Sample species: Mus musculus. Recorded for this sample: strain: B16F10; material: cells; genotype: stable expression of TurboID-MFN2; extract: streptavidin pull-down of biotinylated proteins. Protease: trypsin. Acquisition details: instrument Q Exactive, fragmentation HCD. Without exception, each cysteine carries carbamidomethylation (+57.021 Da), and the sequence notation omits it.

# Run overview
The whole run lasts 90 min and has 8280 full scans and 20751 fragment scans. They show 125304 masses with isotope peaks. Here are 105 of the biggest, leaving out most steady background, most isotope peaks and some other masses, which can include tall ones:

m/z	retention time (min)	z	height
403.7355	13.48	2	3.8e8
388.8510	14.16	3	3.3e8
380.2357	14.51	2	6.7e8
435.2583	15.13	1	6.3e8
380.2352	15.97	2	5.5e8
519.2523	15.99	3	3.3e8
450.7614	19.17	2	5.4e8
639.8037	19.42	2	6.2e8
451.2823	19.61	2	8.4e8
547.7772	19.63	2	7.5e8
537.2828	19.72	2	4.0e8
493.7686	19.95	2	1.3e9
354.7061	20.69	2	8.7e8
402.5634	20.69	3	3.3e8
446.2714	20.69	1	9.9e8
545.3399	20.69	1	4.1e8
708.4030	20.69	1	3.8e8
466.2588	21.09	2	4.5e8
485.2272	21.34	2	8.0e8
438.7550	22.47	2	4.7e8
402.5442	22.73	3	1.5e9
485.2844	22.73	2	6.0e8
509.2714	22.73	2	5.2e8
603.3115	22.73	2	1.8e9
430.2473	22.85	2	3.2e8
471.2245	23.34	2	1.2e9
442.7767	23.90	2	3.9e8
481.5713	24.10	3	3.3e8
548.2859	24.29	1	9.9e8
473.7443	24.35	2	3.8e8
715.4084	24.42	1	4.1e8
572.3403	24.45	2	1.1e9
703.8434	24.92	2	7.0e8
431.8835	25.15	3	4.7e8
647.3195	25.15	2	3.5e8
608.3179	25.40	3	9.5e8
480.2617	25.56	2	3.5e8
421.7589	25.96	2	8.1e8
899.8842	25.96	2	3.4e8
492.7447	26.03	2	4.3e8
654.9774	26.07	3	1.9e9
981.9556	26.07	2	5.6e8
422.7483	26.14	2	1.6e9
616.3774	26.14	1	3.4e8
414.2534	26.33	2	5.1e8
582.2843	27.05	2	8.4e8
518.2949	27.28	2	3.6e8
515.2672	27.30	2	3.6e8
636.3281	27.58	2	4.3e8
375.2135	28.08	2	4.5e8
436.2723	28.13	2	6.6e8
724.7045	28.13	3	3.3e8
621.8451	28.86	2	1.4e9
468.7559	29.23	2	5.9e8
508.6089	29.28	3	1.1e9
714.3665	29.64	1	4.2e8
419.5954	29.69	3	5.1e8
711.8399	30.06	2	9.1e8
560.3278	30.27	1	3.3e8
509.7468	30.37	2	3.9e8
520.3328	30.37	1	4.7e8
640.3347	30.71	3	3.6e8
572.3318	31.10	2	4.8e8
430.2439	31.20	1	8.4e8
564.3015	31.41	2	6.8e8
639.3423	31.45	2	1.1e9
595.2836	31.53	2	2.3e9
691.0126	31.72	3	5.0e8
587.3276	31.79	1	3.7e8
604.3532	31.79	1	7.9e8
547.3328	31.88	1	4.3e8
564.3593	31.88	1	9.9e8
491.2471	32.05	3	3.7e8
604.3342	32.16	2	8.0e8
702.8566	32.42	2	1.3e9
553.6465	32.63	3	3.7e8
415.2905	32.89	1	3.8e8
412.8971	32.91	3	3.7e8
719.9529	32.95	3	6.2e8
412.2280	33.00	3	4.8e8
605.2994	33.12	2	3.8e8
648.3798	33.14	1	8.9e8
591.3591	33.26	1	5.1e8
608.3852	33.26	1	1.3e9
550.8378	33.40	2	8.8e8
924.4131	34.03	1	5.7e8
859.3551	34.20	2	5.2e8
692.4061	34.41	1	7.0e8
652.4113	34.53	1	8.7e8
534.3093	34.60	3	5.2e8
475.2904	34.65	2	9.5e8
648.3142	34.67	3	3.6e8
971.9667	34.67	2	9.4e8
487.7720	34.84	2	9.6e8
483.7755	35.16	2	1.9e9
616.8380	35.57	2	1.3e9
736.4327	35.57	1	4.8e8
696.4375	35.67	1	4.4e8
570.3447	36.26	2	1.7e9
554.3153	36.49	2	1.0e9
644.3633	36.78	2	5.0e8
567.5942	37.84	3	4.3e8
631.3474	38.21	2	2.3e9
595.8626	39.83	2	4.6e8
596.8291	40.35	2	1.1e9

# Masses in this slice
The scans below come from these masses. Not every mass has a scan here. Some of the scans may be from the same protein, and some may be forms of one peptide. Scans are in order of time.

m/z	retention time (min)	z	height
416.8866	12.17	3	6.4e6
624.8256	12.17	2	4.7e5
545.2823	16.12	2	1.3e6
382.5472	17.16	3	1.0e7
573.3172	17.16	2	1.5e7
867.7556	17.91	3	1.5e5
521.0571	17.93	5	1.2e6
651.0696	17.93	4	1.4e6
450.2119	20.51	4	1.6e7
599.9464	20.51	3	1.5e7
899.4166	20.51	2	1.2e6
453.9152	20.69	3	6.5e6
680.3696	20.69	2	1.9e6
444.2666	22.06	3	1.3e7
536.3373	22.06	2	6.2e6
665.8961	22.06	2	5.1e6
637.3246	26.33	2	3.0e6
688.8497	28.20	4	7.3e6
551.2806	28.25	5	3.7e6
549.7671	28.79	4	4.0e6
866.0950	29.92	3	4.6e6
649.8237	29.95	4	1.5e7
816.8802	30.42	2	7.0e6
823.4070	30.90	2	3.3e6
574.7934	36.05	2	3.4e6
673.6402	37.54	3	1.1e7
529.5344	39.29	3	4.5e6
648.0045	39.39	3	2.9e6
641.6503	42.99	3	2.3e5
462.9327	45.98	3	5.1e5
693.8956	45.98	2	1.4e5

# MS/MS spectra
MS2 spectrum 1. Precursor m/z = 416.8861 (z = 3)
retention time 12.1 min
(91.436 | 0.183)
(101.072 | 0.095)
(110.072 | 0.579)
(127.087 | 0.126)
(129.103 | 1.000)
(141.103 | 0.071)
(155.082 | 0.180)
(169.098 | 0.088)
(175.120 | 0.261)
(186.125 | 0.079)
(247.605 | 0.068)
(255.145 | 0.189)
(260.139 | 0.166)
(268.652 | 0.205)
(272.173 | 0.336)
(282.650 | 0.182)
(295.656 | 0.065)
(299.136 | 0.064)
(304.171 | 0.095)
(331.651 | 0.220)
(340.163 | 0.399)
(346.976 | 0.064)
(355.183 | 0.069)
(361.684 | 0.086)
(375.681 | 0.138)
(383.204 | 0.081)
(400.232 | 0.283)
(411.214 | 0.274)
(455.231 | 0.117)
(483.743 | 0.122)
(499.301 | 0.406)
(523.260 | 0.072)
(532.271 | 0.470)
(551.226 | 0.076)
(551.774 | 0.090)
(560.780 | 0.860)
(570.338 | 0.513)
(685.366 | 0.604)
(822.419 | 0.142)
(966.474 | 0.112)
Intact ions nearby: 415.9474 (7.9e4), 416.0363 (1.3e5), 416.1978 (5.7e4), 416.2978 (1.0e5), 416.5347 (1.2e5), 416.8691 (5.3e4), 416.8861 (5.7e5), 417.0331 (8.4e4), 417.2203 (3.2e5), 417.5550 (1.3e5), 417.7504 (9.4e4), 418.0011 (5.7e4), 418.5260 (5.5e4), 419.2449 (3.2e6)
Best hit: KGPGSHDAVQPR
Estimated confidence: 99%
From: RalBP1-associated Eps domain-containing protein 1 (Reps1, O54916)
Fragment matches:
| m/z | ion |
|---|---|
| 175.120 | y1 |
| 272.173 | y2 |
| 400.232 | y3 |
| 499.301 | y4 |
| 570.338 | y5 |
| 685.366 | y6 |
| 822.419 | y7 |
| 455.231 | y8(2+) |
| 966.474 | y9 |
| 483.743 | y9(2+) |
| 532.271 | y10(2+) |
| 355.183 | y10(3+) |
| 560.780 | y11(2+) |
| 186.125 | b2 |
| 282.650 | b6(2+) |
| 340.163 | b7(2+) |
| 375.681 | b8(2+) |
| 255.145 | y2-NH3 |
| 383.204 | y3-NH3 |
| 523.260 | y10-H2O(2+) |
| 551.774 | y11-H2O(2+) |
| 169.098 | b2-NH3 |
| 331.651 | b7-NH3(2+) |
| 411.214 | precursor-NH3(3+) |
| 127.087 | int. GP-CO |
| 155.082 | int. GP |
| 299.136 | int. GPGS |
| 101.072 | imm. Q |
| 110.072 | imm. H |

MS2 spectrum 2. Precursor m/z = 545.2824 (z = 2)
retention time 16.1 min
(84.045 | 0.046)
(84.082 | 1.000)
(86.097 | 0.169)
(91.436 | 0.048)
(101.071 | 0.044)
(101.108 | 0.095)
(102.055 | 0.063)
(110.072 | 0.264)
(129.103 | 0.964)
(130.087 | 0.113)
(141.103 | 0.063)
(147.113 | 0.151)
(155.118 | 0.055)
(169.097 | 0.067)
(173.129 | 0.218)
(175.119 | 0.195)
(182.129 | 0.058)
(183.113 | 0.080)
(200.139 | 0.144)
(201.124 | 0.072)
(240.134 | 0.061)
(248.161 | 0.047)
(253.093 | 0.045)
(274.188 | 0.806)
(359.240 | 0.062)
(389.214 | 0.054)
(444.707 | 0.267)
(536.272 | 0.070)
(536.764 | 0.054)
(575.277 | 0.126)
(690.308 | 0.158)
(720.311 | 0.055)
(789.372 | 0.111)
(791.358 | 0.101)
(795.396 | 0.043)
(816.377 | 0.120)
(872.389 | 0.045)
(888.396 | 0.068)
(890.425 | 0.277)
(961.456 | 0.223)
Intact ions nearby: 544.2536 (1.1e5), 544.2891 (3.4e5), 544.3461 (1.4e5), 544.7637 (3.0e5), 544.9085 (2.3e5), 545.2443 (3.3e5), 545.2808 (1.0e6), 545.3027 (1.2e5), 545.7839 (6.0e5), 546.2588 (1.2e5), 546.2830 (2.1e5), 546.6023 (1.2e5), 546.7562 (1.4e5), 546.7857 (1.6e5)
Best hit: KATVDADDVR
Estimated confidence: 99%
From: Transcription initiation factor TFIID subunit 9 (Taf9, Q8VI33)
Fragment matches:
| m/z | ion |
|---|---|
| 175.119 | y1 |
| 274.188 | y2 |
| 389.214 | y3 |
| 575.277 | y5 |
| 690.308 | y6 |
| 789.372 | y7 |
| 890.425 | y8 |
| 961.456 | y9 |
| 200.139 | b2 |
| 816.377 | b8 |
| 182.129 | b2-H2O |
| 183.113 | b2-NH3 |
| 101.108 | a1 |
| 536.272 | precursor-H2O(2+) |
| 536.764 | precursor-NH3(2+) |
| 84.082 | imm. K-NH3 |

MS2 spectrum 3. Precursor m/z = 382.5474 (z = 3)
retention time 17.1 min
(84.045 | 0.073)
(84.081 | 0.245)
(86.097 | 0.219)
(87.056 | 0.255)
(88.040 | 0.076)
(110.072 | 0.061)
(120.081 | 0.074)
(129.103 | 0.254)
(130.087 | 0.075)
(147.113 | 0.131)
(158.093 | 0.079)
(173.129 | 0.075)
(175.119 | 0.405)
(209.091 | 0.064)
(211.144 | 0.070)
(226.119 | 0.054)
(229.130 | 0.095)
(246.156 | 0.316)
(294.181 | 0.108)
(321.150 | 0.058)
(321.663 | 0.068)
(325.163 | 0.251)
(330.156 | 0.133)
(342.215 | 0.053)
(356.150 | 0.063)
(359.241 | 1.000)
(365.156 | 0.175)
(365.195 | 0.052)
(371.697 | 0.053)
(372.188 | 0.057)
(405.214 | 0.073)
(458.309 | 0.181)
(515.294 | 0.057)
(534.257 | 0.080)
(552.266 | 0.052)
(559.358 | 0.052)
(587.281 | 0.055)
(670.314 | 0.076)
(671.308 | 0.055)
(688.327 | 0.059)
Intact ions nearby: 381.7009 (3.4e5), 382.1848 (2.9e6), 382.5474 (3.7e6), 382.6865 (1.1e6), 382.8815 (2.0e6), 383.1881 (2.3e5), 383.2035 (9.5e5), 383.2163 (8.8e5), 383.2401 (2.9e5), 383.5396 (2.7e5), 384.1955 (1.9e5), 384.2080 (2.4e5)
Best hit: NKETNTVLAR
Estimated confidence: 98%
From: RalBP1-associated Eps domain-containing protein 1 (Reps1, O54916)
Fragment matches:
| m/z | ion |
|---|---|
| 175.119 | y1 |
| 246.156 | y2 |
| 359.241 | y3 |
| 458.309 | y4 |
| 559.358 | y5 |
| 372.188 | b3 |
| 587.281 | b5 |
| 688.327 | b6 |
| 158.093 | y1-NH3 |
| 229.130 | y2-NH3 |
| 342.215 | y3-NH3 |
| 226.119 | b2-NH3 |
| 670.314 | b6-H2O |
| 87.056 | a1 |
| 84.045 | imm. E-H2O |
| 84.081 | imm. K-NH3 |
| 86.097 | imm. L/I |

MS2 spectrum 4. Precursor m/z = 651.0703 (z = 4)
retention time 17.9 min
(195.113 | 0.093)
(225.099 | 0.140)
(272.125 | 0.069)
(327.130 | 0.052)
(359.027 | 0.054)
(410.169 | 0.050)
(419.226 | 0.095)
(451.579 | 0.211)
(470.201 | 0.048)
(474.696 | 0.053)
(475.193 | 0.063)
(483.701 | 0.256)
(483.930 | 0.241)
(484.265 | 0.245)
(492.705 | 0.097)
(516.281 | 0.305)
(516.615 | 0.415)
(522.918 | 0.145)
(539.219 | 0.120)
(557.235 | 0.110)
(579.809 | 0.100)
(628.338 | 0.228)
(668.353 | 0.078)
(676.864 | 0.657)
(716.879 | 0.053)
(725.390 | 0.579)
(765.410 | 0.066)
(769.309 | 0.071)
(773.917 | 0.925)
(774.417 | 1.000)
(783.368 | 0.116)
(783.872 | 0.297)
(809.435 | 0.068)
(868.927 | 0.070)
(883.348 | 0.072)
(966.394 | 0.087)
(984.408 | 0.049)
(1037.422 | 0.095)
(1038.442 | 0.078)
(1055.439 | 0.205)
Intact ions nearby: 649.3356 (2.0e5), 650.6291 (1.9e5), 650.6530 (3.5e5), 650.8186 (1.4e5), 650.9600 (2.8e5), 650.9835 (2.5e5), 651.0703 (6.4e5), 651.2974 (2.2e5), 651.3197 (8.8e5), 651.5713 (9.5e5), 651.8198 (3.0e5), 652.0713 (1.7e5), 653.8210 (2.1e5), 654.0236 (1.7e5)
Best hit: SHSGTSPDNTAPPPPPPRPQPSHSR
Estimated confidence: 90%
From: RalBP1-associated Eps domain-containing protein 1 (Reps1, O54916)
Fragment matches:
| m/z | ion |
|---|---|
| 579.809 | y10(2+) |
| 628.338 | y11(2+) |
| 419.226 | y11(3+) |
| 676.864 | y12(2+) |
| 451.579 | y12(3+) |
| 725.390 | y13(2+) |
| 483.930 | y13(3+) |
| 773.917 | y14(2+) |
| 516.281 | y14(3+) |
| 809.435 | y15(2+) |
| 225.099 | b2 |
| 470.201 | b5 |
| 557.235 | b6 |
| 769.309 | b8 |
| 883.348 | b9 |
| 984.408 | b10 |
| 492.705 | b10(2+) |
| 1055.439 | b11 |
| 668.353 | y12-NH3(2+) |
| 716.879 | y13-NH3(2+) |
| 765.410 | y14-NH3(2+) |
| 539.219 | b6-H2O |
| 966.394 | b10-H2O |
| 483.701 | b10-H2O(2+) |
| 1037.422 | b11-H2O |
| 195.113 | int. PP |
| 327.130 | int. PDN |
| 484.265 | y13(3+) M+1 |
| 516.615 | y14(3+) M+1 |
| 774.417 | y14(2+) M+1 |

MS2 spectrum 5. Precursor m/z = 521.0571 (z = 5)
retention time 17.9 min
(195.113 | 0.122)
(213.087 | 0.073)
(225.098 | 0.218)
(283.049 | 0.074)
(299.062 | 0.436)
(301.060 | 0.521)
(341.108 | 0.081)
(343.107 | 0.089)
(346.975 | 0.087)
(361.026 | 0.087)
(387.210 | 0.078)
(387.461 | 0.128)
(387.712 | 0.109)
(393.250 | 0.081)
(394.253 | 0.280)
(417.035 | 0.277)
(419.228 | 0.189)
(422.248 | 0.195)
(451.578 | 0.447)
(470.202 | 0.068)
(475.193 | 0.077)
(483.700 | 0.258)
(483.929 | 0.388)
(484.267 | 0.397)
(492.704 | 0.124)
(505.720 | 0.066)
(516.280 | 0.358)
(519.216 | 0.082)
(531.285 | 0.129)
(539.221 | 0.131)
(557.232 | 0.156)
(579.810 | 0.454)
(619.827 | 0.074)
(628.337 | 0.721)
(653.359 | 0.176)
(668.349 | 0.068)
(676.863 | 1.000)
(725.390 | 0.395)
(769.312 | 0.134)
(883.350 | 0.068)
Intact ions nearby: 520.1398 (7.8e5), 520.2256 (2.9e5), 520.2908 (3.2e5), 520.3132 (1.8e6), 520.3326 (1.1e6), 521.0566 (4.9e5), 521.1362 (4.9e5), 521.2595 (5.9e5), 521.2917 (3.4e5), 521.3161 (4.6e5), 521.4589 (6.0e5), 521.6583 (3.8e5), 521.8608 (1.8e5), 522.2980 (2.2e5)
Same neutral mass as scan 4, at another charge and at about the same time. Shared peaks include that scan's y10(2+), y11(2+), y11(3+), y12(2+), y12(3+), y13(2+), y13(3+) and y14(3+).
Best hit: SHSGTSPDNTAPPPPPPRPQPSHSR
Estimated confidence: 99%
From: RalBP1-associated Eps domain-containing protein 1 (Reps1, O54916)
Fragment matches:
| m/z | ion |
|---|---|
| 531.285 | y9(2+) |
| 579.810 | y10(2+) |
| 628.337 | y11(2+) |
| 419.228 | y11(3+) |
| 676.863 | y12(2+) |
| 451.578 | y12(3+) |
| 725.390 | y13(2+) |
| 483.929 | y13(3+) |
| 516.280 | y14(3+) |
| 225.098 | b2 |
| 470.202 | b5 |
| 557.232 | b6 |
| 769.312 | b8 |
| 883.350 | b9 |
| 492.704 | b10(2+) |
| 619.827 | y11-NH3(2+) |
| 668.349 | y12-NH3(2+) |
| 539.221 | b6-H2O |
| 483.700 | b10-H2O(2+) |
| 519.216 | b11-H2O(2+) |
| 195.113 | int. PP |
| 213.087 | int. PD |
| 484.267 | y13(3+) M+1 |

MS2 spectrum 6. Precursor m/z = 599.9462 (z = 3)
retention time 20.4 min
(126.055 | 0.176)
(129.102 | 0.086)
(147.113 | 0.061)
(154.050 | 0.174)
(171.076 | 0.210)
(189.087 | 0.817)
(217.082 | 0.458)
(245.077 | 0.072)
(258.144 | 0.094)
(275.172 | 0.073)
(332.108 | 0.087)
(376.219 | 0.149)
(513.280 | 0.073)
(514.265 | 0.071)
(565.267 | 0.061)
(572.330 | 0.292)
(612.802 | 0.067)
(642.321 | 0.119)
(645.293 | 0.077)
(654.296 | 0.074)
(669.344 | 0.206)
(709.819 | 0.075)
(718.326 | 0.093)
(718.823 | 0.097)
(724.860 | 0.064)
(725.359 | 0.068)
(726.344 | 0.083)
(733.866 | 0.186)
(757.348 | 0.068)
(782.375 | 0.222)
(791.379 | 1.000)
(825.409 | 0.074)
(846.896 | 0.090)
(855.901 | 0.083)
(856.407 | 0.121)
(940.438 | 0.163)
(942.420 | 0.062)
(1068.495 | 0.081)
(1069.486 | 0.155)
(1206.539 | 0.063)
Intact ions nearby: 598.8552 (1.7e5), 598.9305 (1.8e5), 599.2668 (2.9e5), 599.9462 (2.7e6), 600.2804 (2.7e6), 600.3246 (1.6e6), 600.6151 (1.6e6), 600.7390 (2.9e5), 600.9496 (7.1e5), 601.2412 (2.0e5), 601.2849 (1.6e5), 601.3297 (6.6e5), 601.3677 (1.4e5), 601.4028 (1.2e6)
Best hit: SEDELRPDVDEHTQK
Estimated confidence: 99%
From: RalBP1-associated Eps domain-containing protein 1 (Reps1, O54916)
Fragment matches:
| m/z | ion |
|---|---|
| 147.113 | y1 |
| 275.172 | y2 |
| 376.219 | y3 |
| 513.280 | y4 |
| 642.321 | y5 |
| 757.348 | y6 |
| 1068.495 | y9 |
| 612.802 | y10(2+) |
| 669.344 | y11(2+) |
| 733.866 | y12(2+) |
| 791.379 | y13(2+) |
| 855.901 | y14(2+) |
| 217.082 | b2 |
| 332.108 | b3 |
| 942.420 | b8 |
| 129.102 | y1-H2O |
| 258.144 | y2-NH3 |
| 724.860 | y12-H2O(2+) |
| 725.359 | y12-NH3(2+) |
| 782.375 | y13-H2O(2+) |
| 846.896 | y14-H2O(2+) |
| 189.087 | a2 |
| 245.077 | int. ED |
| 514.265 | int. DELR |
| 856.407 | y14(2+) M+1 |

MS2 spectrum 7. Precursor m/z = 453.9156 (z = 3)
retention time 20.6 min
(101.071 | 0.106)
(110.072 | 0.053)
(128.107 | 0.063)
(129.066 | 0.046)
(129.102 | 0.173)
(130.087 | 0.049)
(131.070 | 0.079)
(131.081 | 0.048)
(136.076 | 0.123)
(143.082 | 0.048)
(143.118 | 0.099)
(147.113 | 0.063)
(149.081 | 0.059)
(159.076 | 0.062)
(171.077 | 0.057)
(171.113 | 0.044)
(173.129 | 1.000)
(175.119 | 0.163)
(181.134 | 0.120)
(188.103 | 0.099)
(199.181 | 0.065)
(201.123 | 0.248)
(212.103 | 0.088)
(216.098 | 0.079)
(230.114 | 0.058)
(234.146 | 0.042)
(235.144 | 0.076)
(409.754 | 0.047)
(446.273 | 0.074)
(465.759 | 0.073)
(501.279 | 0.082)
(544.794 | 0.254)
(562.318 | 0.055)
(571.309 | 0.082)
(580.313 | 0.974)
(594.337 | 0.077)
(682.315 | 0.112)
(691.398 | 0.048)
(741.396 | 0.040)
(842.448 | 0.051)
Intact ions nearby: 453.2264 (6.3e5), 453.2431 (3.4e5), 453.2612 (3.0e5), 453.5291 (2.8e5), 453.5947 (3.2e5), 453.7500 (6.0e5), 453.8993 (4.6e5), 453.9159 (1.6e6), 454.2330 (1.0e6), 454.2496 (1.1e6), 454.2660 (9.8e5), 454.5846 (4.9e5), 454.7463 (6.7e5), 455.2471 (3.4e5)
Best hit: TVASAATANEIRR
Estimated confidence: 90%
From: RalBP1-associated Eps domain-containing protein 1 (Reps1, O54916)
Fragment matches:
| m/z | ion |
|---|---|
| 175.119 | y1 |
| 465.759 | y8(2+) |
| 501.279 | y9(2+) |
| 544.794 | y10(2+) |
| 580.313 | y11(2+) |
| 201.123 | b2 |
| 741.396 | y6-NH3 |
| 842.448 | y7-NH3 |
| 571.309 | y11-H2O(2+) |
| 173.129 | a2 |
| 131.081 | int. AS-CO |
| 143.082 | int. AA |
| 143.118 | int. VA-CO |
| 159.076 | int. AS |
| 171.113 | int. VA |
| 212.103 | int. ASA-H2O |
| 230.114 | int. ASA |

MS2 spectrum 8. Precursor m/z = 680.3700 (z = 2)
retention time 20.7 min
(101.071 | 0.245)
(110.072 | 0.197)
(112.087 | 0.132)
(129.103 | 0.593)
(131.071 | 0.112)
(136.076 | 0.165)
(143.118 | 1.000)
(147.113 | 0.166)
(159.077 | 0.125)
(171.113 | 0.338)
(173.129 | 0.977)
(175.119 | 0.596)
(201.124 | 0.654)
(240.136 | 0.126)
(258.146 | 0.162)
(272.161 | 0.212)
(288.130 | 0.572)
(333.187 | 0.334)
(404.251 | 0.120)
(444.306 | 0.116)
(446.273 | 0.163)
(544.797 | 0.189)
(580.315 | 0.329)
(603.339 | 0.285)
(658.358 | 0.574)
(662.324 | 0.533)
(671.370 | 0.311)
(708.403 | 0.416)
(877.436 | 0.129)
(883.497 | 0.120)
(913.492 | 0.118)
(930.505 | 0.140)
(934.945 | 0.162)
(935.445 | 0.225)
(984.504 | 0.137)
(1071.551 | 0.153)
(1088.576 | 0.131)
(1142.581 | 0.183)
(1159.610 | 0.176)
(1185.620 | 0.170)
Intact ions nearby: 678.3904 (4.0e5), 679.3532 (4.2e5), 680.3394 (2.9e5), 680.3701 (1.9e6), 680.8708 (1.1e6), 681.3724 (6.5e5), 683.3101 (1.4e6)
Same neutral mass as scan 7, in a different charge state and at about the same time. The peaks in common include scan 7's b2, y1, y10(2+) and y11(2+).
Best hit: TVASAATANEIRR
Estimated confidence: 90%
From: RalBP1-associated Eps domain-containing protein 1 (Reps1, O54916)
Fragment matches:
| m/z | ion |
|---|---|
| 175.119 | y1 |
| 444.306 | y3 |
| 930.505 | y8 |
| 1088.576 | y10 |
| 544.797 | y10(2+) |
| 1159.610 | y11 |
| 580.315 | y11(2+) |
| 201.124 | b2 |
| 272.161 | b3 |
| 1185.620 | b12 |
| 913.492 | y8-NH3 |
| 984.504 | y9-NH3 |
| 1071.551 | y10-NH3 |
| 1142.581 | y11-NH3 |
| 173.129 | a2 |
| 671.370 | precursor-H2O(2+) |
| 240.136 | int. VAS-H2O |
| 258.146 | int. VAS |
| 112.087 | imm. R-NH3 |

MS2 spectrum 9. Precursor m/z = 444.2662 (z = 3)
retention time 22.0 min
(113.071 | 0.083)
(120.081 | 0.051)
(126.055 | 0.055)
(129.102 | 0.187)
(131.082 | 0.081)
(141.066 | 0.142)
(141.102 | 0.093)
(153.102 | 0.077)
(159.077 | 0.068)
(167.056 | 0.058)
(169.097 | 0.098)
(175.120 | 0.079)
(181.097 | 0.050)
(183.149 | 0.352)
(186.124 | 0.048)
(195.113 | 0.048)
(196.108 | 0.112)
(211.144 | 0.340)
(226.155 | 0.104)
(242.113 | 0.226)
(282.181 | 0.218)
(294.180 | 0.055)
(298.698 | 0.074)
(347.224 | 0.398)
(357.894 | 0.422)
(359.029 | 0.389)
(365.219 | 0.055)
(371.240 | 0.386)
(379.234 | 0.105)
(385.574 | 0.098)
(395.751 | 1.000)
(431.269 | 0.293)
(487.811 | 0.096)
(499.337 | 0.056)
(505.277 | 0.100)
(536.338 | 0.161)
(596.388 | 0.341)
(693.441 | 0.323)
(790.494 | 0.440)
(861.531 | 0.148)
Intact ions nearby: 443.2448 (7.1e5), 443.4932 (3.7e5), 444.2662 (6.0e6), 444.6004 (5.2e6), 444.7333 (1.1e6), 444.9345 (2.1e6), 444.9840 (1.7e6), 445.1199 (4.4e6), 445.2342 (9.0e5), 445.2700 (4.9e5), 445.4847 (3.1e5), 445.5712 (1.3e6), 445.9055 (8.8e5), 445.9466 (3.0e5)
Best hit: GTTPLAPPPKPVR
Estimated confidence: 99%
From: RalBP1-associated Eps domain-containing protein 1 (Reps1, O54916)
Fragment matches:
| m/z | ion |
|---|---|
| 175.120 | y1 |
| 371.240 | y3 |
| 186.124 | y3(2+) |
| 499.337 | y4 |
| 596.388 | y5 |
| 298.698 | y5(2+) |
| 693.441 | y6 |
| 347.224 | y6(2+) |
| 790.494 | y7 |
| 395.751 | y7(2+) |
| 861.531 | y8 |
| 431.269 | y8(2+) |
| 487.811 | y9(2+) |
| 536.338 | y10(2+) |
| 357.894 | y10(3+) |
| 159.077 | b2 |
| 141.066 | b2-H2O |
| 242.113 | b3-H2O |
| 131.082 | a2 |
| 141.102 | int. AP-CO |
| 169.097 | int. AP |
| 183.149 | int. PL-CO |
| 195.113 | int. PP |
| 211.144 | int. PL |
| 226.155 | int. PK |
| 282.181 | int. PLA |
| 379.234 | int. PLAP |

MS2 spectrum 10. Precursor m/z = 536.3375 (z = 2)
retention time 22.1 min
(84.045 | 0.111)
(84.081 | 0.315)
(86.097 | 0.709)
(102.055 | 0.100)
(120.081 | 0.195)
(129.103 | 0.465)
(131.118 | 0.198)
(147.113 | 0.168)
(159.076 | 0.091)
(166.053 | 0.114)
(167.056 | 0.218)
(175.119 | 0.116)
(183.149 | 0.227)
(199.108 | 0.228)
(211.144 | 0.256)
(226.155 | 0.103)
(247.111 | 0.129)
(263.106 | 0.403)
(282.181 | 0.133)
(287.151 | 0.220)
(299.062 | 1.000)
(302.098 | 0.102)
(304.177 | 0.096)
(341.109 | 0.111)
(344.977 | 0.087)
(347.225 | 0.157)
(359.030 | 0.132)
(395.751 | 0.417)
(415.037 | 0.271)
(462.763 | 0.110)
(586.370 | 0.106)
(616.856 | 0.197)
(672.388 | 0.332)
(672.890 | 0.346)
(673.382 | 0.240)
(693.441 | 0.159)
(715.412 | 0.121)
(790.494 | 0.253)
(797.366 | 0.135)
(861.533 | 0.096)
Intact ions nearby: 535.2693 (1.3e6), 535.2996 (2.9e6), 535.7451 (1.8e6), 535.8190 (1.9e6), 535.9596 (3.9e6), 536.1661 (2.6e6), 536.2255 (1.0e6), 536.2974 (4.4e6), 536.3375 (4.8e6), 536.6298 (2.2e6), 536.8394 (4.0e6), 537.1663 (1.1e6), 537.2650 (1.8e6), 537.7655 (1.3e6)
Relative to scan 9, the neutral mass is about 259.12 Da lighter. The two peak together, so the shorter may have broken off the longer in the ion source. The peaks in common include scan 9's y1, y6, y6(2+), y7, y7(2+) and y8.
Best hit: PLAPPPKPVR
Estimated confidence: 70%
From: RalBP1-associated Eps domain-containing protein 1 (Reps1, O54916), if the peptide is right
Fragment matches:
| m/z | ion |
|---|---|
| 175.119 | y1 |
| 693.441 | y6 |
| 347.225 | y6(2+) |
| 790.494 | y7 |
| 395.751 | y7(2+) |
| 861.533 | y8 |
| 211.144 | b2 |
| 282.181 | b3 |
| 183.149 | a2 |
| 84.081 | imm. K-NH3 |
| 86.097 | imm. L/I |

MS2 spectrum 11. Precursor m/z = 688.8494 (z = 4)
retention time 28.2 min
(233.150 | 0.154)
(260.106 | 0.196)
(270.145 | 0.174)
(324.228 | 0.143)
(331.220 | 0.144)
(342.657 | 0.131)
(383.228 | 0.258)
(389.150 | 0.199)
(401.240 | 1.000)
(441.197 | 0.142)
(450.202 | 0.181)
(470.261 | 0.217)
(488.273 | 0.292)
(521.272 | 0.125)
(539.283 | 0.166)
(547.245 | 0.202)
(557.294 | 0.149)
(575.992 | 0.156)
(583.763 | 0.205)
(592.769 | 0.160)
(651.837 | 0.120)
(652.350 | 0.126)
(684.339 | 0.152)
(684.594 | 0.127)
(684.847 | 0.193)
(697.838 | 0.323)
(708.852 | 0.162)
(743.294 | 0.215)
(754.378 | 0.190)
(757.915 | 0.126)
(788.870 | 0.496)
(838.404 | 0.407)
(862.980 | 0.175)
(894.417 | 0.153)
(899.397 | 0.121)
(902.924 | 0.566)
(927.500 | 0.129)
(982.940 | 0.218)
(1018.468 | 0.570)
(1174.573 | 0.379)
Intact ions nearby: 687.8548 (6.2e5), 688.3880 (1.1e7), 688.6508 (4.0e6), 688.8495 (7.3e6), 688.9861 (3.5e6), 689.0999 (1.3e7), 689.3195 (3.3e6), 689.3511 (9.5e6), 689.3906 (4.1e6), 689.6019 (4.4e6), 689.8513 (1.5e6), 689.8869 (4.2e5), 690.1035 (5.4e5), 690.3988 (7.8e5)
Best hit: RTSSDHTNPTSPLLVKPSDLSEENK
Estimated confidence: 90%
From: RalBP1-associated Eps domain-containing protein 1 (Reps1, O54916)
Fragment matches:
| m/z | ion |
|---|---|
| 1018.468 | y9 |
| 927.500 | y17(2+) |
| 547.245 | b5 |
| 342.657 | b6(2+) |
| 899.397 | b8 |
| 450.202 | b8(2+) |
| 592.769 | b11(2+) |
| 697.838 | b13(2+) |
| 754.378 | b14(2+) |
| 441.197 | b8-H2O(2+) |
| 583.763 | b11-H2O(2+) |
| 684.594 | precursor-NH3(4+) |
| 324.228 | int. PLL |
| 684.847 | precursor-NH3(4+) M+1 |

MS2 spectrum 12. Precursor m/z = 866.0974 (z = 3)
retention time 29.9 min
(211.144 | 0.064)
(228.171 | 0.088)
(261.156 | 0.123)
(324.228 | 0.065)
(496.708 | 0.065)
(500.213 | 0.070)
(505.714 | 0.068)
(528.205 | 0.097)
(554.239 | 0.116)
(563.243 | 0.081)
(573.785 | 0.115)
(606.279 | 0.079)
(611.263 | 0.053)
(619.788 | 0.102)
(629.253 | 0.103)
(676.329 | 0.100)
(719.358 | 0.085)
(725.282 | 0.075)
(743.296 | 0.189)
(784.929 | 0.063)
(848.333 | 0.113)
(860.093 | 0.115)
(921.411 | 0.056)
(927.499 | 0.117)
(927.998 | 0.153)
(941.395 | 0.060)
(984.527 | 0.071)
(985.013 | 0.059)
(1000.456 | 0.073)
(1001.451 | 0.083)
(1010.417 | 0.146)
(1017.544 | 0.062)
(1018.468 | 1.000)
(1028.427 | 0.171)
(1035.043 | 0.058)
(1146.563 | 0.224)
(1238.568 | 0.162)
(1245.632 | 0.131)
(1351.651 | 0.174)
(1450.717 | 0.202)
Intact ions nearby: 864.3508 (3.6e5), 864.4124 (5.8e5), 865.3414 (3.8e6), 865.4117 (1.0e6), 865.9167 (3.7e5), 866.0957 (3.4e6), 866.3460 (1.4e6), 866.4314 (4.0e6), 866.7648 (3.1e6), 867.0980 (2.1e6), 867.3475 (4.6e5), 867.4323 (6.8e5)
Relative to scan 11, this peptide measures about 156.10 Da lighter. Recurring here: scan 11's y9 and y17(2+). Shifted by that mass, divided by the ion's charge: that scan's b8 to 743.296 (b7 here), b13(2+) to 619.788 (b12(2+) here), b14(2+) to 676.329 (b13(2+) here).
Best hit: TSSDHTNPTSPLLVKPSDLSEENK
Estimated confidence: 99%
From: RalBP1-associated Eps domain-containing protein 1 (Reps1, O54916)
Fragment matches:
| m/z | ion |
|---|---|
| 261.156 | y2 |
| 606.279 | y5 |
| 719.358 | y6 |
| 921.411 | y8 |
| 1018.468 | y9 |
| 1146.563 | y10 |
| 573.785 | y10(2+) |
| 1245.632 | y11 |
| 784.929 | y14(2+) |
| 927.499 | y17(2+) |
| 984.527 | y18(2+) |
| 1035.043 | y19(2+) |
| 528.205 | b5 |
| 629.253 | b6 |
| 743.296 | b7 |
| 941.395 | b9 |
| 1028.427 | b10 |
| 563.243 | b11(2+) |
| 1238.568 | b12 |
| 619.788 | b12(2+) |
| 1351.651 | b13 |
| 676.329 | b13(2+) |
| 1450.717 | b14 |
| 1000.456 | y9-H2O |
| 1001.451 | y9-NH3 |
| 725.282 | b7-H2O |
| 1010.417 | b10-H2O |
| 505.714 | b10-H2O(2+) |
| 554.239 | b11-H2O(2+) |
| 500.213 | a5 |
| 860.093 | precursor-H2O(3+) |
| 211.144 | int. PL |
| 228.171 | int. VK |
| 324.228 | int. PLL |
| 927.998 | y17(2+) M+1 |

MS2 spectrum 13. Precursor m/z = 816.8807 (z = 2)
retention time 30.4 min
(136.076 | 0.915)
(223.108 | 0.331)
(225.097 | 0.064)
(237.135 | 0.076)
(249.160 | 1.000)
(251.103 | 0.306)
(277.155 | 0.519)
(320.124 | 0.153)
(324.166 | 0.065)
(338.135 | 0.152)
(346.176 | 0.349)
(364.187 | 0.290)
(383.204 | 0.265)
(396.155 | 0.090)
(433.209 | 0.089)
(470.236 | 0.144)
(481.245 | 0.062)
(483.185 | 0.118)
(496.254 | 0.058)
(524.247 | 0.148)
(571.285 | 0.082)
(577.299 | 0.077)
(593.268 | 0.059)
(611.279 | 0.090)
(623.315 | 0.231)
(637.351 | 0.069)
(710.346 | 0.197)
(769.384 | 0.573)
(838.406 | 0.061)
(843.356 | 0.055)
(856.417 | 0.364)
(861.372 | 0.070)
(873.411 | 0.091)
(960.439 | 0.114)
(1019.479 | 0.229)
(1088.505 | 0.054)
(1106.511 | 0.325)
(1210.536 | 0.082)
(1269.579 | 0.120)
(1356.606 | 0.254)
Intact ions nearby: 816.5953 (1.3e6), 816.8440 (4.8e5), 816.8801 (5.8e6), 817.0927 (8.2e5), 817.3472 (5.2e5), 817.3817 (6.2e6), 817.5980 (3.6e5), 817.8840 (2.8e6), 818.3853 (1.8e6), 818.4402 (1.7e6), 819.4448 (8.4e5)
Best hit: LYSYSYSPTTSHVGA
Estimated confidence: 99%
From: Ribosome biogenesis protein WDR12 (Wdr12, Q9JJA4)
Fragment matches:
| m/z | ion |
|---|---|
| 383.204 | y4 |
| 470.236 | y5 |
| 571.285 | y6 |
| 769.384 | y8 |
| 856.417 | y9 |
| 1019.479 | y10 |
| 1106.511 | y11 |
| 1269.579 | y12 |
| 1356.606 | y13 |
| 277.155 | b2 |
| 364.187 | b3 |
| 838.406 | y9-H2O |
| 1088.505 | y11-H2O |
| 346.176 | b3-H2O |
| 249.160 | a2 |
| 223.108 | int. YS-CO |
| 225.097 | int. SH |
| 237.135 | int. HV |
| 251.103 | int. YS |
| 320.124 | int. SYS-H2O |
| 324.166 | int. SHV |
| 338.135 | int. SYS |
| 524.247 | int. PTTSH |
| 623.315 | int. PTTSHV |
| 136.076 | imm. Y |

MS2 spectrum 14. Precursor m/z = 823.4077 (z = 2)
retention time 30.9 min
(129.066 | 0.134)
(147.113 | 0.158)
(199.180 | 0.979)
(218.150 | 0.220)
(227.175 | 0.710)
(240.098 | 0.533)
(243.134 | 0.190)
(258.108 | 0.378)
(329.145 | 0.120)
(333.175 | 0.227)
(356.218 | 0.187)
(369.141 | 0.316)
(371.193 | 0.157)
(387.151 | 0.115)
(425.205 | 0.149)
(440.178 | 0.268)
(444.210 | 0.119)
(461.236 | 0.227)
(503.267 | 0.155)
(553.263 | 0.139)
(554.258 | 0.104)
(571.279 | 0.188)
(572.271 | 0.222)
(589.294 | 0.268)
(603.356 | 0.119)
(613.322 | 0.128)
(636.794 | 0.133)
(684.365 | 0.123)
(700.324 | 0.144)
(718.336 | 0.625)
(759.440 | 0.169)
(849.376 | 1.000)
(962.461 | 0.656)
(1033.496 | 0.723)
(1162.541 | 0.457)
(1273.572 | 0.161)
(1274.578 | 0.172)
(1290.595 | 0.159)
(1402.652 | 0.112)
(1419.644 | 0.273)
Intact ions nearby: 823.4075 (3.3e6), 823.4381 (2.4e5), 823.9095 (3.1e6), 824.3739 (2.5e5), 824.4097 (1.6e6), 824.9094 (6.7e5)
Best hit: LLEQEALMEQQDAK
Estimated confidence: 99%
From: Formin-like protein 2 (Fmnl2, A2APV2)
Fragment matches:
| m/z | ion |
|---|---|
| 147.113 | y1 |
| 218.150 | y2 |
| 333.175 | y3 |
| 461.236 | y4 |
| 589.294 | y5 |
| 718.336 | y6 |
| 849.376 | y7 |
| 962.461 | y8 |
| 1033.496 | y9 |
| 1162.541 | y10 |
| 1290.595 | y11 |
| 1419.644 | y12 |
| 227.175 | b2 |
| 356.218 | b3 |
| 613.322 | b5 |
| 444.210 | y4-NH3 |
| 571.279 | y5-H2O |
| 572.271 | y5-NH3 |
| 700.324 | y6-H2O |
| 1273.572 | y11-NH3 |
| 636.794 | y11-H2O(2+) |
| 199.180 | a2 |
| 240.098 | int. EQ-H2O |
| 243.134 | int. LE |
| 258.108 | int. EQ |
| 329.145 | int. QEA |
| 369.141 | int. EQE-H2O |
| 371.193 | int. LEQ |
| 387.151 | int. EQE |
| 1274.578 | y11-NH3 M+1 |

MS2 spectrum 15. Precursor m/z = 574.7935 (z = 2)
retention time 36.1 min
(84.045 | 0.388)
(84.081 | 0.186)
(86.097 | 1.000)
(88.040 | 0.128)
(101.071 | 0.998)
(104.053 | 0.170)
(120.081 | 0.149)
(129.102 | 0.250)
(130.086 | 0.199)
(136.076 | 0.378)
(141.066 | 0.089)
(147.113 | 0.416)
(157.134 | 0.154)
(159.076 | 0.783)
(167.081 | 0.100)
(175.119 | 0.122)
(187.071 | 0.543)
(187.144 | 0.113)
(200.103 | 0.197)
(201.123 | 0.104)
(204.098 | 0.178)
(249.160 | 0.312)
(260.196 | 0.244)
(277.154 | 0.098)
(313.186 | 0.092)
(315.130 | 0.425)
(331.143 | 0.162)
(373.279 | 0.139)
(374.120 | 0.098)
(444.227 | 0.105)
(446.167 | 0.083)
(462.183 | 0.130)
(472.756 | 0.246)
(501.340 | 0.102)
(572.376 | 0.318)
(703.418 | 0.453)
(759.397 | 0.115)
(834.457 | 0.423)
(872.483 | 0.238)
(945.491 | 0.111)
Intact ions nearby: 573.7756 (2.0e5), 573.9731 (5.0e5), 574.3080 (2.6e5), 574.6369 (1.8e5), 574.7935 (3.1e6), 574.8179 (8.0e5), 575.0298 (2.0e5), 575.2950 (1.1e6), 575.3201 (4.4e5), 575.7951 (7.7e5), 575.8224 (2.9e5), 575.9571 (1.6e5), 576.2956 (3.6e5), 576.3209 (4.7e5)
Best hit: DAQMMAQILK
Estimated confidence: 99%
From: Transcription initiation factor TFIID subunit 9 (Taf9, Q8VI33)
Fragment matches:
| m/z | ion |
|---|---|
| 147.113 | y1 |
| 260.196 | y2 |
| 373.279 | y3 |
| 501.340 | y4 |
| 572.376 | y5 |
| 703.418 | y6 |
| 834.457 | y7 |
| 187.071 | b2 |
| 315.130 | b3 |
| 446.167 | b4 |
| 129.102 | y1-H2O |
| 130.086 | y1-NH3 |
| 945.491 | y8-NH3 |
| 88.040 | a1 |
| 159.076 | a2 |
| 200.103 | int. AQ |
| 313.186 | int. AQI |
| 331.143 | int. AQM |
| 444.227 | int. MAQI |
| 462.183 | int. AQMM |
| 84.045 | imm. Q-NH3 |
| 84.081 | imm. K-NH3 |
| 86.097 | imm. L/I |
| 101.071 | imm. Q |
| 104.053 | imm. M |

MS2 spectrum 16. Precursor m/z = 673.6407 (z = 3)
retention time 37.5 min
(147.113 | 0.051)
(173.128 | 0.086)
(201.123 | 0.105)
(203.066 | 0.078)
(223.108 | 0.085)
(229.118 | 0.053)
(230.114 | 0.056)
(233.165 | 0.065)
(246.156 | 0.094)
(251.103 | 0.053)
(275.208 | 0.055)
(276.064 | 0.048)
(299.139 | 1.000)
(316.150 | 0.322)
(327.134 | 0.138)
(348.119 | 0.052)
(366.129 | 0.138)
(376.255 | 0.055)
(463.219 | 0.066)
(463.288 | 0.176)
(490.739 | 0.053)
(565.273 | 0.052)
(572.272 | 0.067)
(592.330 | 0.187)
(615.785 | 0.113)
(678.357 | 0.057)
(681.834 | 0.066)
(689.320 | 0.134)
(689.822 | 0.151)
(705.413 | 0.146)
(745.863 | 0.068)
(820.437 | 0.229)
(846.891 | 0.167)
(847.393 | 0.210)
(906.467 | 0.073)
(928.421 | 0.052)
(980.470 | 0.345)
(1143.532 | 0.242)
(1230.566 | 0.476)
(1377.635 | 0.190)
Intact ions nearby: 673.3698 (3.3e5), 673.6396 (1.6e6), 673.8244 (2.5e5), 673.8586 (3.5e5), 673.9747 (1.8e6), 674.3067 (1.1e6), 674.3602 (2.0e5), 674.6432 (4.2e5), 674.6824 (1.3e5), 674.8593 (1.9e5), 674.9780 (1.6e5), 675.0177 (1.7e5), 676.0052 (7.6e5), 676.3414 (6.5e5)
Best hit: YYSDLFSYCDIESTKK
Estimated confidence: 99%
From: RalBP1-associated Eps domain-containing protein 1 (Reps1, O54916)
Fragment matches:
| m/z | ion |
|---|---|
| 147.113 | y1 |
| 275.208 | y2 |
| 376.255 | y3 |
| 463.288 | y4 |
| 592.330 | y5 |
| 705.413 | y6 |
| 820.437 | y7 |
| 980.470 | y8 |
| 490.739 | y8(2+) |
| 1143.532 | y9 |
| 572.272 | y9(2+) |
| 1230.566 | y10 |
| 615.785 | y10(2+) |
| 1377.635 | y11 |
| 689.320 | y11(2+) |
| 745.863 | y12(2+) |
| 846.891 | y14(2+) |
| 928.421 | y15(2+) |
| 327.134 | b2 |
| 299.139 | a2 |
| 201.123 | int. DL-CO |
| 203.066 | int. SD |
| 223.108 | int. YS-CO |
| 229.118 | int. DL |
| 251.103 | int. YS |
| 276.064 | int. CD |
| 316.150 | int. SDL |
| 348.119 | int. YSD-H2O |
| 366.129 | int. YSD |
| 463.219 | int. SDLF |
| 689.822 | y11(2+) M+1 |
| 847.393 | y14(2+) M+1 |

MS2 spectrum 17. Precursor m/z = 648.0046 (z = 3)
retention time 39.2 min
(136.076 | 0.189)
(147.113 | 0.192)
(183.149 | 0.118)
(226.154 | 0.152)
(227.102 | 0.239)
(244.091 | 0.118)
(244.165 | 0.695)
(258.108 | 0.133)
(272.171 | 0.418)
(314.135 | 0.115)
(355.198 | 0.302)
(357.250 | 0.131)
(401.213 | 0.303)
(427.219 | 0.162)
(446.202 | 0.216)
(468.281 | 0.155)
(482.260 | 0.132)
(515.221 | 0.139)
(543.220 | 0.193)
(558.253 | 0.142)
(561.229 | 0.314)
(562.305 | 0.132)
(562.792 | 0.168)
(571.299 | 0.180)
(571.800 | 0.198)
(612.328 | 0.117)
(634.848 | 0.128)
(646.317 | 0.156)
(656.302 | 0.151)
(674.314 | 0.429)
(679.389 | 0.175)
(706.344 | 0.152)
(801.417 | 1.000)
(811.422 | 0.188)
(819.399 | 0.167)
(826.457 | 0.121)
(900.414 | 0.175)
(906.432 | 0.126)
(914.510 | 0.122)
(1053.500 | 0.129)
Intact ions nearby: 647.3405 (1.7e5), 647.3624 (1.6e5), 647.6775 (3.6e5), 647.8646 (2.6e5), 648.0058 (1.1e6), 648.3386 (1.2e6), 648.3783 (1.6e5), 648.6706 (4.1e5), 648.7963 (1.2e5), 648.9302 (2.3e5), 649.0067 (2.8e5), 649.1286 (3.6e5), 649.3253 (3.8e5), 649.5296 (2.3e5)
Best hit: KN[Ammonia-loss]GYDLPEKLPESLMPK
Estimated confidence: 70%
From: RalBP1-associated Eps domain-containing protein 1 (Reps1, O54916), if the peptide is right
Fragment matches:
| m/z | ion |
|---|---|
| 147.113 | y1 |
| 244.165 | y2 |
| 801.417 | y7 |
| 401.213 | y7(2+) |
| 914.510 | y8 |
| 634.848 | y11(2+) |
| 446.202 | b4 |
| 561.229 | b5 |
| 674.314 | b6 |
| 900.414 | b8 |
| 571.299 | b10(2+) |
| 226.154 | y2-H2O |
| 543.220 | b5-H2O |
| 656.302 | b6-H2O |
| 562.792 | b10-NH3(2+) |
| 646.317 | a6 |
| 227.102 | int. PE |
| 314.135 | int. PES |
| 355.198 | int. PEK |
| 427.219 | int. LPES |
| 468.281 | int. LPEK |
| 136.076 | imm. Y |
| 571.800 | b10(2+) M+1 |

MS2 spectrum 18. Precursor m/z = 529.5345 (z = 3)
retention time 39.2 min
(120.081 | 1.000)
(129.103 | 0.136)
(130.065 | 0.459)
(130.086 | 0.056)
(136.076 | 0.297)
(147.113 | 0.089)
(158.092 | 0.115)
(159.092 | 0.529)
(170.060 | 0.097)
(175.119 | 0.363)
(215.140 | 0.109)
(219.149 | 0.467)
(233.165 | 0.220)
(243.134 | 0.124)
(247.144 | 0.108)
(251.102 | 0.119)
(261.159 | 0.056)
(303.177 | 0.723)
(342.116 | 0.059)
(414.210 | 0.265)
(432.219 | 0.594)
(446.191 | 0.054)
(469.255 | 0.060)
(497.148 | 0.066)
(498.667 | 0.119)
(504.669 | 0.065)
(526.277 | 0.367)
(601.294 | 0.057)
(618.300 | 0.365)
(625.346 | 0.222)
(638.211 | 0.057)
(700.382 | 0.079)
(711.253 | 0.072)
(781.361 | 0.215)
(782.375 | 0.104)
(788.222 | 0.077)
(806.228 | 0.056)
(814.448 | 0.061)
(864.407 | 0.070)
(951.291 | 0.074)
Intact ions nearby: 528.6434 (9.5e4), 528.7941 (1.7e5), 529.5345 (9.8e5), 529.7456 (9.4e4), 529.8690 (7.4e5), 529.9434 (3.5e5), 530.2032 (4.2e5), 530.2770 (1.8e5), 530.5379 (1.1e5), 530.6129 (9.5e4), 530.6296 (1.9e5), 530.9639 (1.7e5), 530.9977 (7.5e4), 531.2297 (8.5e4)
Best hit: unknown

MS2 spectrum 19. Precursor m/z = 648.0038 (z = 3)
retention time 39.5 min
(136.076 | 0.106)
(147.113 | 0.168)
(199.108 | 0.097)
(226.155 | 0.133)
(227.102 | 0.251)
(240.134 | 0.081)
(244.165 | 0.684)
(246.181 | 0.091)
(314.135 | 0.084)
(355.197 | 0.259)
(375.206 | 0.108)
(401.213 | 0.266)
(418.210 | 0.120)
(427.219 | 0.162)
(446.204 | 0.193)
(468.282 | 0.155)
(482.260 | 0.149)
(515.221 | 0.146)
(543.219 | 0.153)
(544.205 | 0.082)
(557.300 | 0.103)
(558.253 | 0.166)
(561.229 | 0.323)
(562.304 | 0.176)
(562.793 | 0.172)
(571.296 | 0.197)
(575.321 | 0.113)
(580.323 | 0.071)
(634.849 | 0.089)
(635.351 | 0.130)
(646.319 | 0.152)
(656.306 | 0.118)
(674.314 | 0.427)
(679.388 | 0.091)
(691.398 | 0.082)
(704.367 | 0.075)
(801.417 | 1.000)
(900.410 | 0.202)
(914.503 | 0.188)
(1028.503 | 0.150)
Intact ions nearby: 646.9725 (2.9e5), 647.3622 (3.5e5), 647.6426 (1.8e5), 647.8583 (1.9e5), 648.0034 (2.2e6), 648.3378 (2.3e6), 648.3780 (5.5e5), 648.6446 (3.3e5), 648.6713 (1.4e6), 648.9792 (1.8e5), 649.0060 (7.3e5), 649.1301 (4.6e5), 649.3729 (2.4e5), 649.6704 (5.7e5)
Best hit: KN[Ammonia-loss]GYDLPEKLPESLMPK
Estimated confidence: 70%
From: RalBP1-associated Eps domain-containing protein 1 (Reps1, O54916), if the peptide is right
Fragment matches:
| m/z | ion |
|---|---|
| 147.113 | y1 |
| 244.165 | y2 |
| 375.206 | y3 |
| 575.321 | y5 |
| 704.367 | y6 |
| 801.417 | y7 |
| 401.213 | y7(2+) |
| 914.503 | y8 |
| 634.849 | y11(2+) |
| 691.398 | y12(2+) |
| 446.204 | b4 |
| 561.229 | b5 |
| 674.314 | b6 |
| 900.410 | b8 |
| 1028.503 | b9 |
| 571.296 | b10(2+) |
| 226.155 | y2-H2O |
| 543.219 | b5-H2O |
| 544.205 | b5-NH3 |
| 656.306 | b6-H2O |
| 418.210 | a4 |
| 646.319 | a6 |
| 199.108 | int. PE-CO |
| 227.102 | int. PE |
| 314.135 | int. PES |
| 355.197 | int. PEK |
| 427.219 | int. LPES |
| 468.282 | int. LPEK |
| 136.076 | imm. Y |
| 635.351 | y11(2+) M+1 |

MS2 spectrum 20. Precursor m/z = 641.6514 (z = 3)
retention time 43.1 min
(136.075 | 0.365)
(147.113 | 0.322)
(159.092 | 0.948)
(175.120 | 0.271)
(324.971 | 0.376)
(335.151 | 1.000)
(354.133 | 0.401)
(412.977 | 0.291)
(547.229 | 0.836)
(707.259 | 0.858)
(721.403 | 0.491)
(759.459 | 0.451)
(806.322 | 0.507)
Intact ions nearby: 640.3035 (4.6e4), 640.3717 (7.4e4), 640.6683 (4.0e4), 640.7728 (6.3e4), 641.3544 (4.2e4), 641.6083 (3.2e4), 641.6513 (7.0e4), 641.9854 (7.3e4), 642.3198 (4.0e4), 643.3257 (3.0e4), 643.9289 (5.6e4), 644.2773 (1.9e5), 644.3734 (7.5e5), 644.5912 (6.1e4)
Best hit: GNSVLHLPLWVCPDCR
Estimated confidence: 90%
From: Protein FAM193A (Fam193a, Q3UMC7)
Fragment matches:
| m/z | ion |
|---|---|
| 175.120 | y1 |
| 335.151 | y2 |
| 547.229 | y4 |
| 707.259 | y5 |
| 354.133 | y5(2+) |
| 806.322 | y6 |
| 721.403 | b7 |
| 159.092 | imm. W |

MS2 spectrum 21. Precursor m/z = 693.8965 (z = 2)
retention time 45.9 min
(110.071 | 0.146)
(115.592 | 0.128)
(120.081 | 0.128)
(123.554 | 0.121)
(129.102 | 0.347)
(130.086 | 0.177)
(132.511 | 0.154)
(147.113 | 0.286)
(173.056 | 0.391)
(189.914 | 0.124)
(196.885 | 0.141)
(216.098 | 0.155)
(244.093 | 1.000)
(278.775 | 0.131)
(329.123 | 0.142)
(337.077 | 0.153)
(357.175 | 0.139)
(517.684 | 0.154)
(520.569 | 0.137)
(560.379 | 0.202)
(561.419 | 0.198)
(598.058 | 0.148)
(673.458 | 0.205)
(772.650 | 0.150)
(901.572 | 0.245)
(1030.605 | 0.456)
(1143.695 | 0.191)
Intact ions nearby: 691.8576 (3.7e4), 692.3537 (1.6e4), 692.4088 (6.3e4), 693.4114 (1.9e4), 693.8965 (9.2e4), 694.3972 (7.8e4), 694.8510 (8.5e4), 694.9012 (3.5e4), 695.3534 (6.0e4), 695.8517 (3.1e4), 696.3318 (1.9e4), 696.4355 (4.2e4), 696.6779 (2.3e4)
Best hit: DGAIEDIITALKK
Estimated confidence: 99%
From: Formin-like protein 2 (Fmnl2, A2APV2)
Fragment matches:
| m/z | ion |
|---|---|
| 147.113 | y1 |
| 560.379 | y5 |
| 673.458 | y6 |
| 901.572 | y8 |
| 1030.605 | y9 |
| 1143.695 | y10 |
| 173.056 | b2 |
| 244.093 | b3 |
| 357.175 | b4 |
| 129.102 | y1-H2O |
| 130.086 | y1-NH3 |
| 216.098 | a3 |

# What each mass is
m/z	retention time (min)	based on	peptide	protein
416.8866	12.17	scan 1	KGPGSHDAVQPR	Reps1
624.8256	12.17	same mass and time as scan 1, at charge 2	KGPGSHDAVQPR	Reps1
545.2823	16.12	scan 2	KATVDADDVR	Taf9
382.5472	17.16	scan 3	NKETNTVLAR	Reps1
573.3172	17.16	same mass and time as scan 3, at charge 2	NKETNTVLAR	Reps1
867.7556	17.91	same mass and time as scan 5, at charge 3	SHSGTSPDNTAPPPPPPRPQPSHSR	Reps1
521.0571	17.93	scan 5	SHSGTSPDNTAPPPPPPRPQPSHSR	Reps1
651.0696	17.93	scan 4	SHSGTSPDNTAPPPPPPRPQPSHSR	Reps1
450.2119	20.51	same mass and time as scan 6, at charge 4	SEDELRPDVDEHTQK	Reps1
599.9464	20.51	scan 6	SEDELRPDVDEHTQK	Reps1
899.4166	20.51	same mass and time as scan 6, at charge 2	SEDELRPDVDEHTQK	Reps1
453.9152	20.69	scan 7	TVASAATANEIRR	Reps1
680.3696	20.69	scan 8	TVASAATANEIRR	Reps1
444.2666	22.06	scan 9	GTTPLAPPPKPVR	Reps1
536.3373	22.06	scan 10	PLAPPPKPVR (uncertain)	Reps1, if the peptide is right
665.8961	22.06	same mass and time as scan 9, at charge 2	GTTPLAPPPKPVR	Reps1
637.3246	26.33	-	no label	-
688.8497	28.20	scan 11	RTSSDHTNPTSPLLVKPSDLSEENK	Reps1
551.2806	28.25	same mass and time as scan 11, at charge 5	RTSSDHTNPTSPLLVKPSDLSEENK	Reps1
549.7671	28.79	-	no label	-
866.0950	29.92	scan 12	TSSDHTNPTSPLLVKPSDLSEENK	Reps1
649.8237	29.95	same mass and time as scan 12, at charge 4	TSSDHTNPTSPLLVKPSDLSEENK	Reps1
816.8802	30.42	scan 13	LYSYSYSPTTSHVGA	Wdr12
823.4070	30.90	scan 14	LLEQEALMEQQDAK	Fmnl2
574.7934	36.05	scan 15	DAQMMAQILK	Taf9
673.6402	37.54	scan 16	YYSDLFSYCDIESTKK	Reps1
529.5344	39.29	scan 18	no label	-
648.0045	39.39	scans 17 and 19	KN[Ammonia-loss]GYDLPEKLPESLMPK (uncertain)	Reps1, if the peptide is right
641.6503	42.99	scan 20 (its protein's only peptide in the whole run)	GNSVLHLPLWVCPDCR	Fam193a (rests on one peptide)
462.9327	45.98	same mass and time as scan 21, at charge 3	DGAIEDIITALKK	Fmnl2
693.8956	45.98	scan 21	DGAIEDIITALKK	Fmnl2

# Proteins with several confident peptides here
- Scans 1, 3, 4, 5, 6, 7, 8, 9, 11, 12 and 16: 9 peptides of RalBP1-associated Eps domain-containing protein 1 (Reps1, O54916). These scans cover residues 13-28, 141-152, 258-270, 472-496, 534-558, 691-703, 708-722 and 754-763 of its 795 residues. Scans 10, 17 and 19 may belong here too.
- Scans 2 and 15: 2 peptides of Transcription initiation factor TFIID subunit 9 (Taf9, Q8VI33). These scans cover residues 15-24 and 63-72 of its 264 residues.
- Scans 14 and 21: 2 peptides of Formin-like protein 2 (Fmnl2, A2APV2). These scans cover residues 1001-1014 and 1047-1059 of its 1086 residues.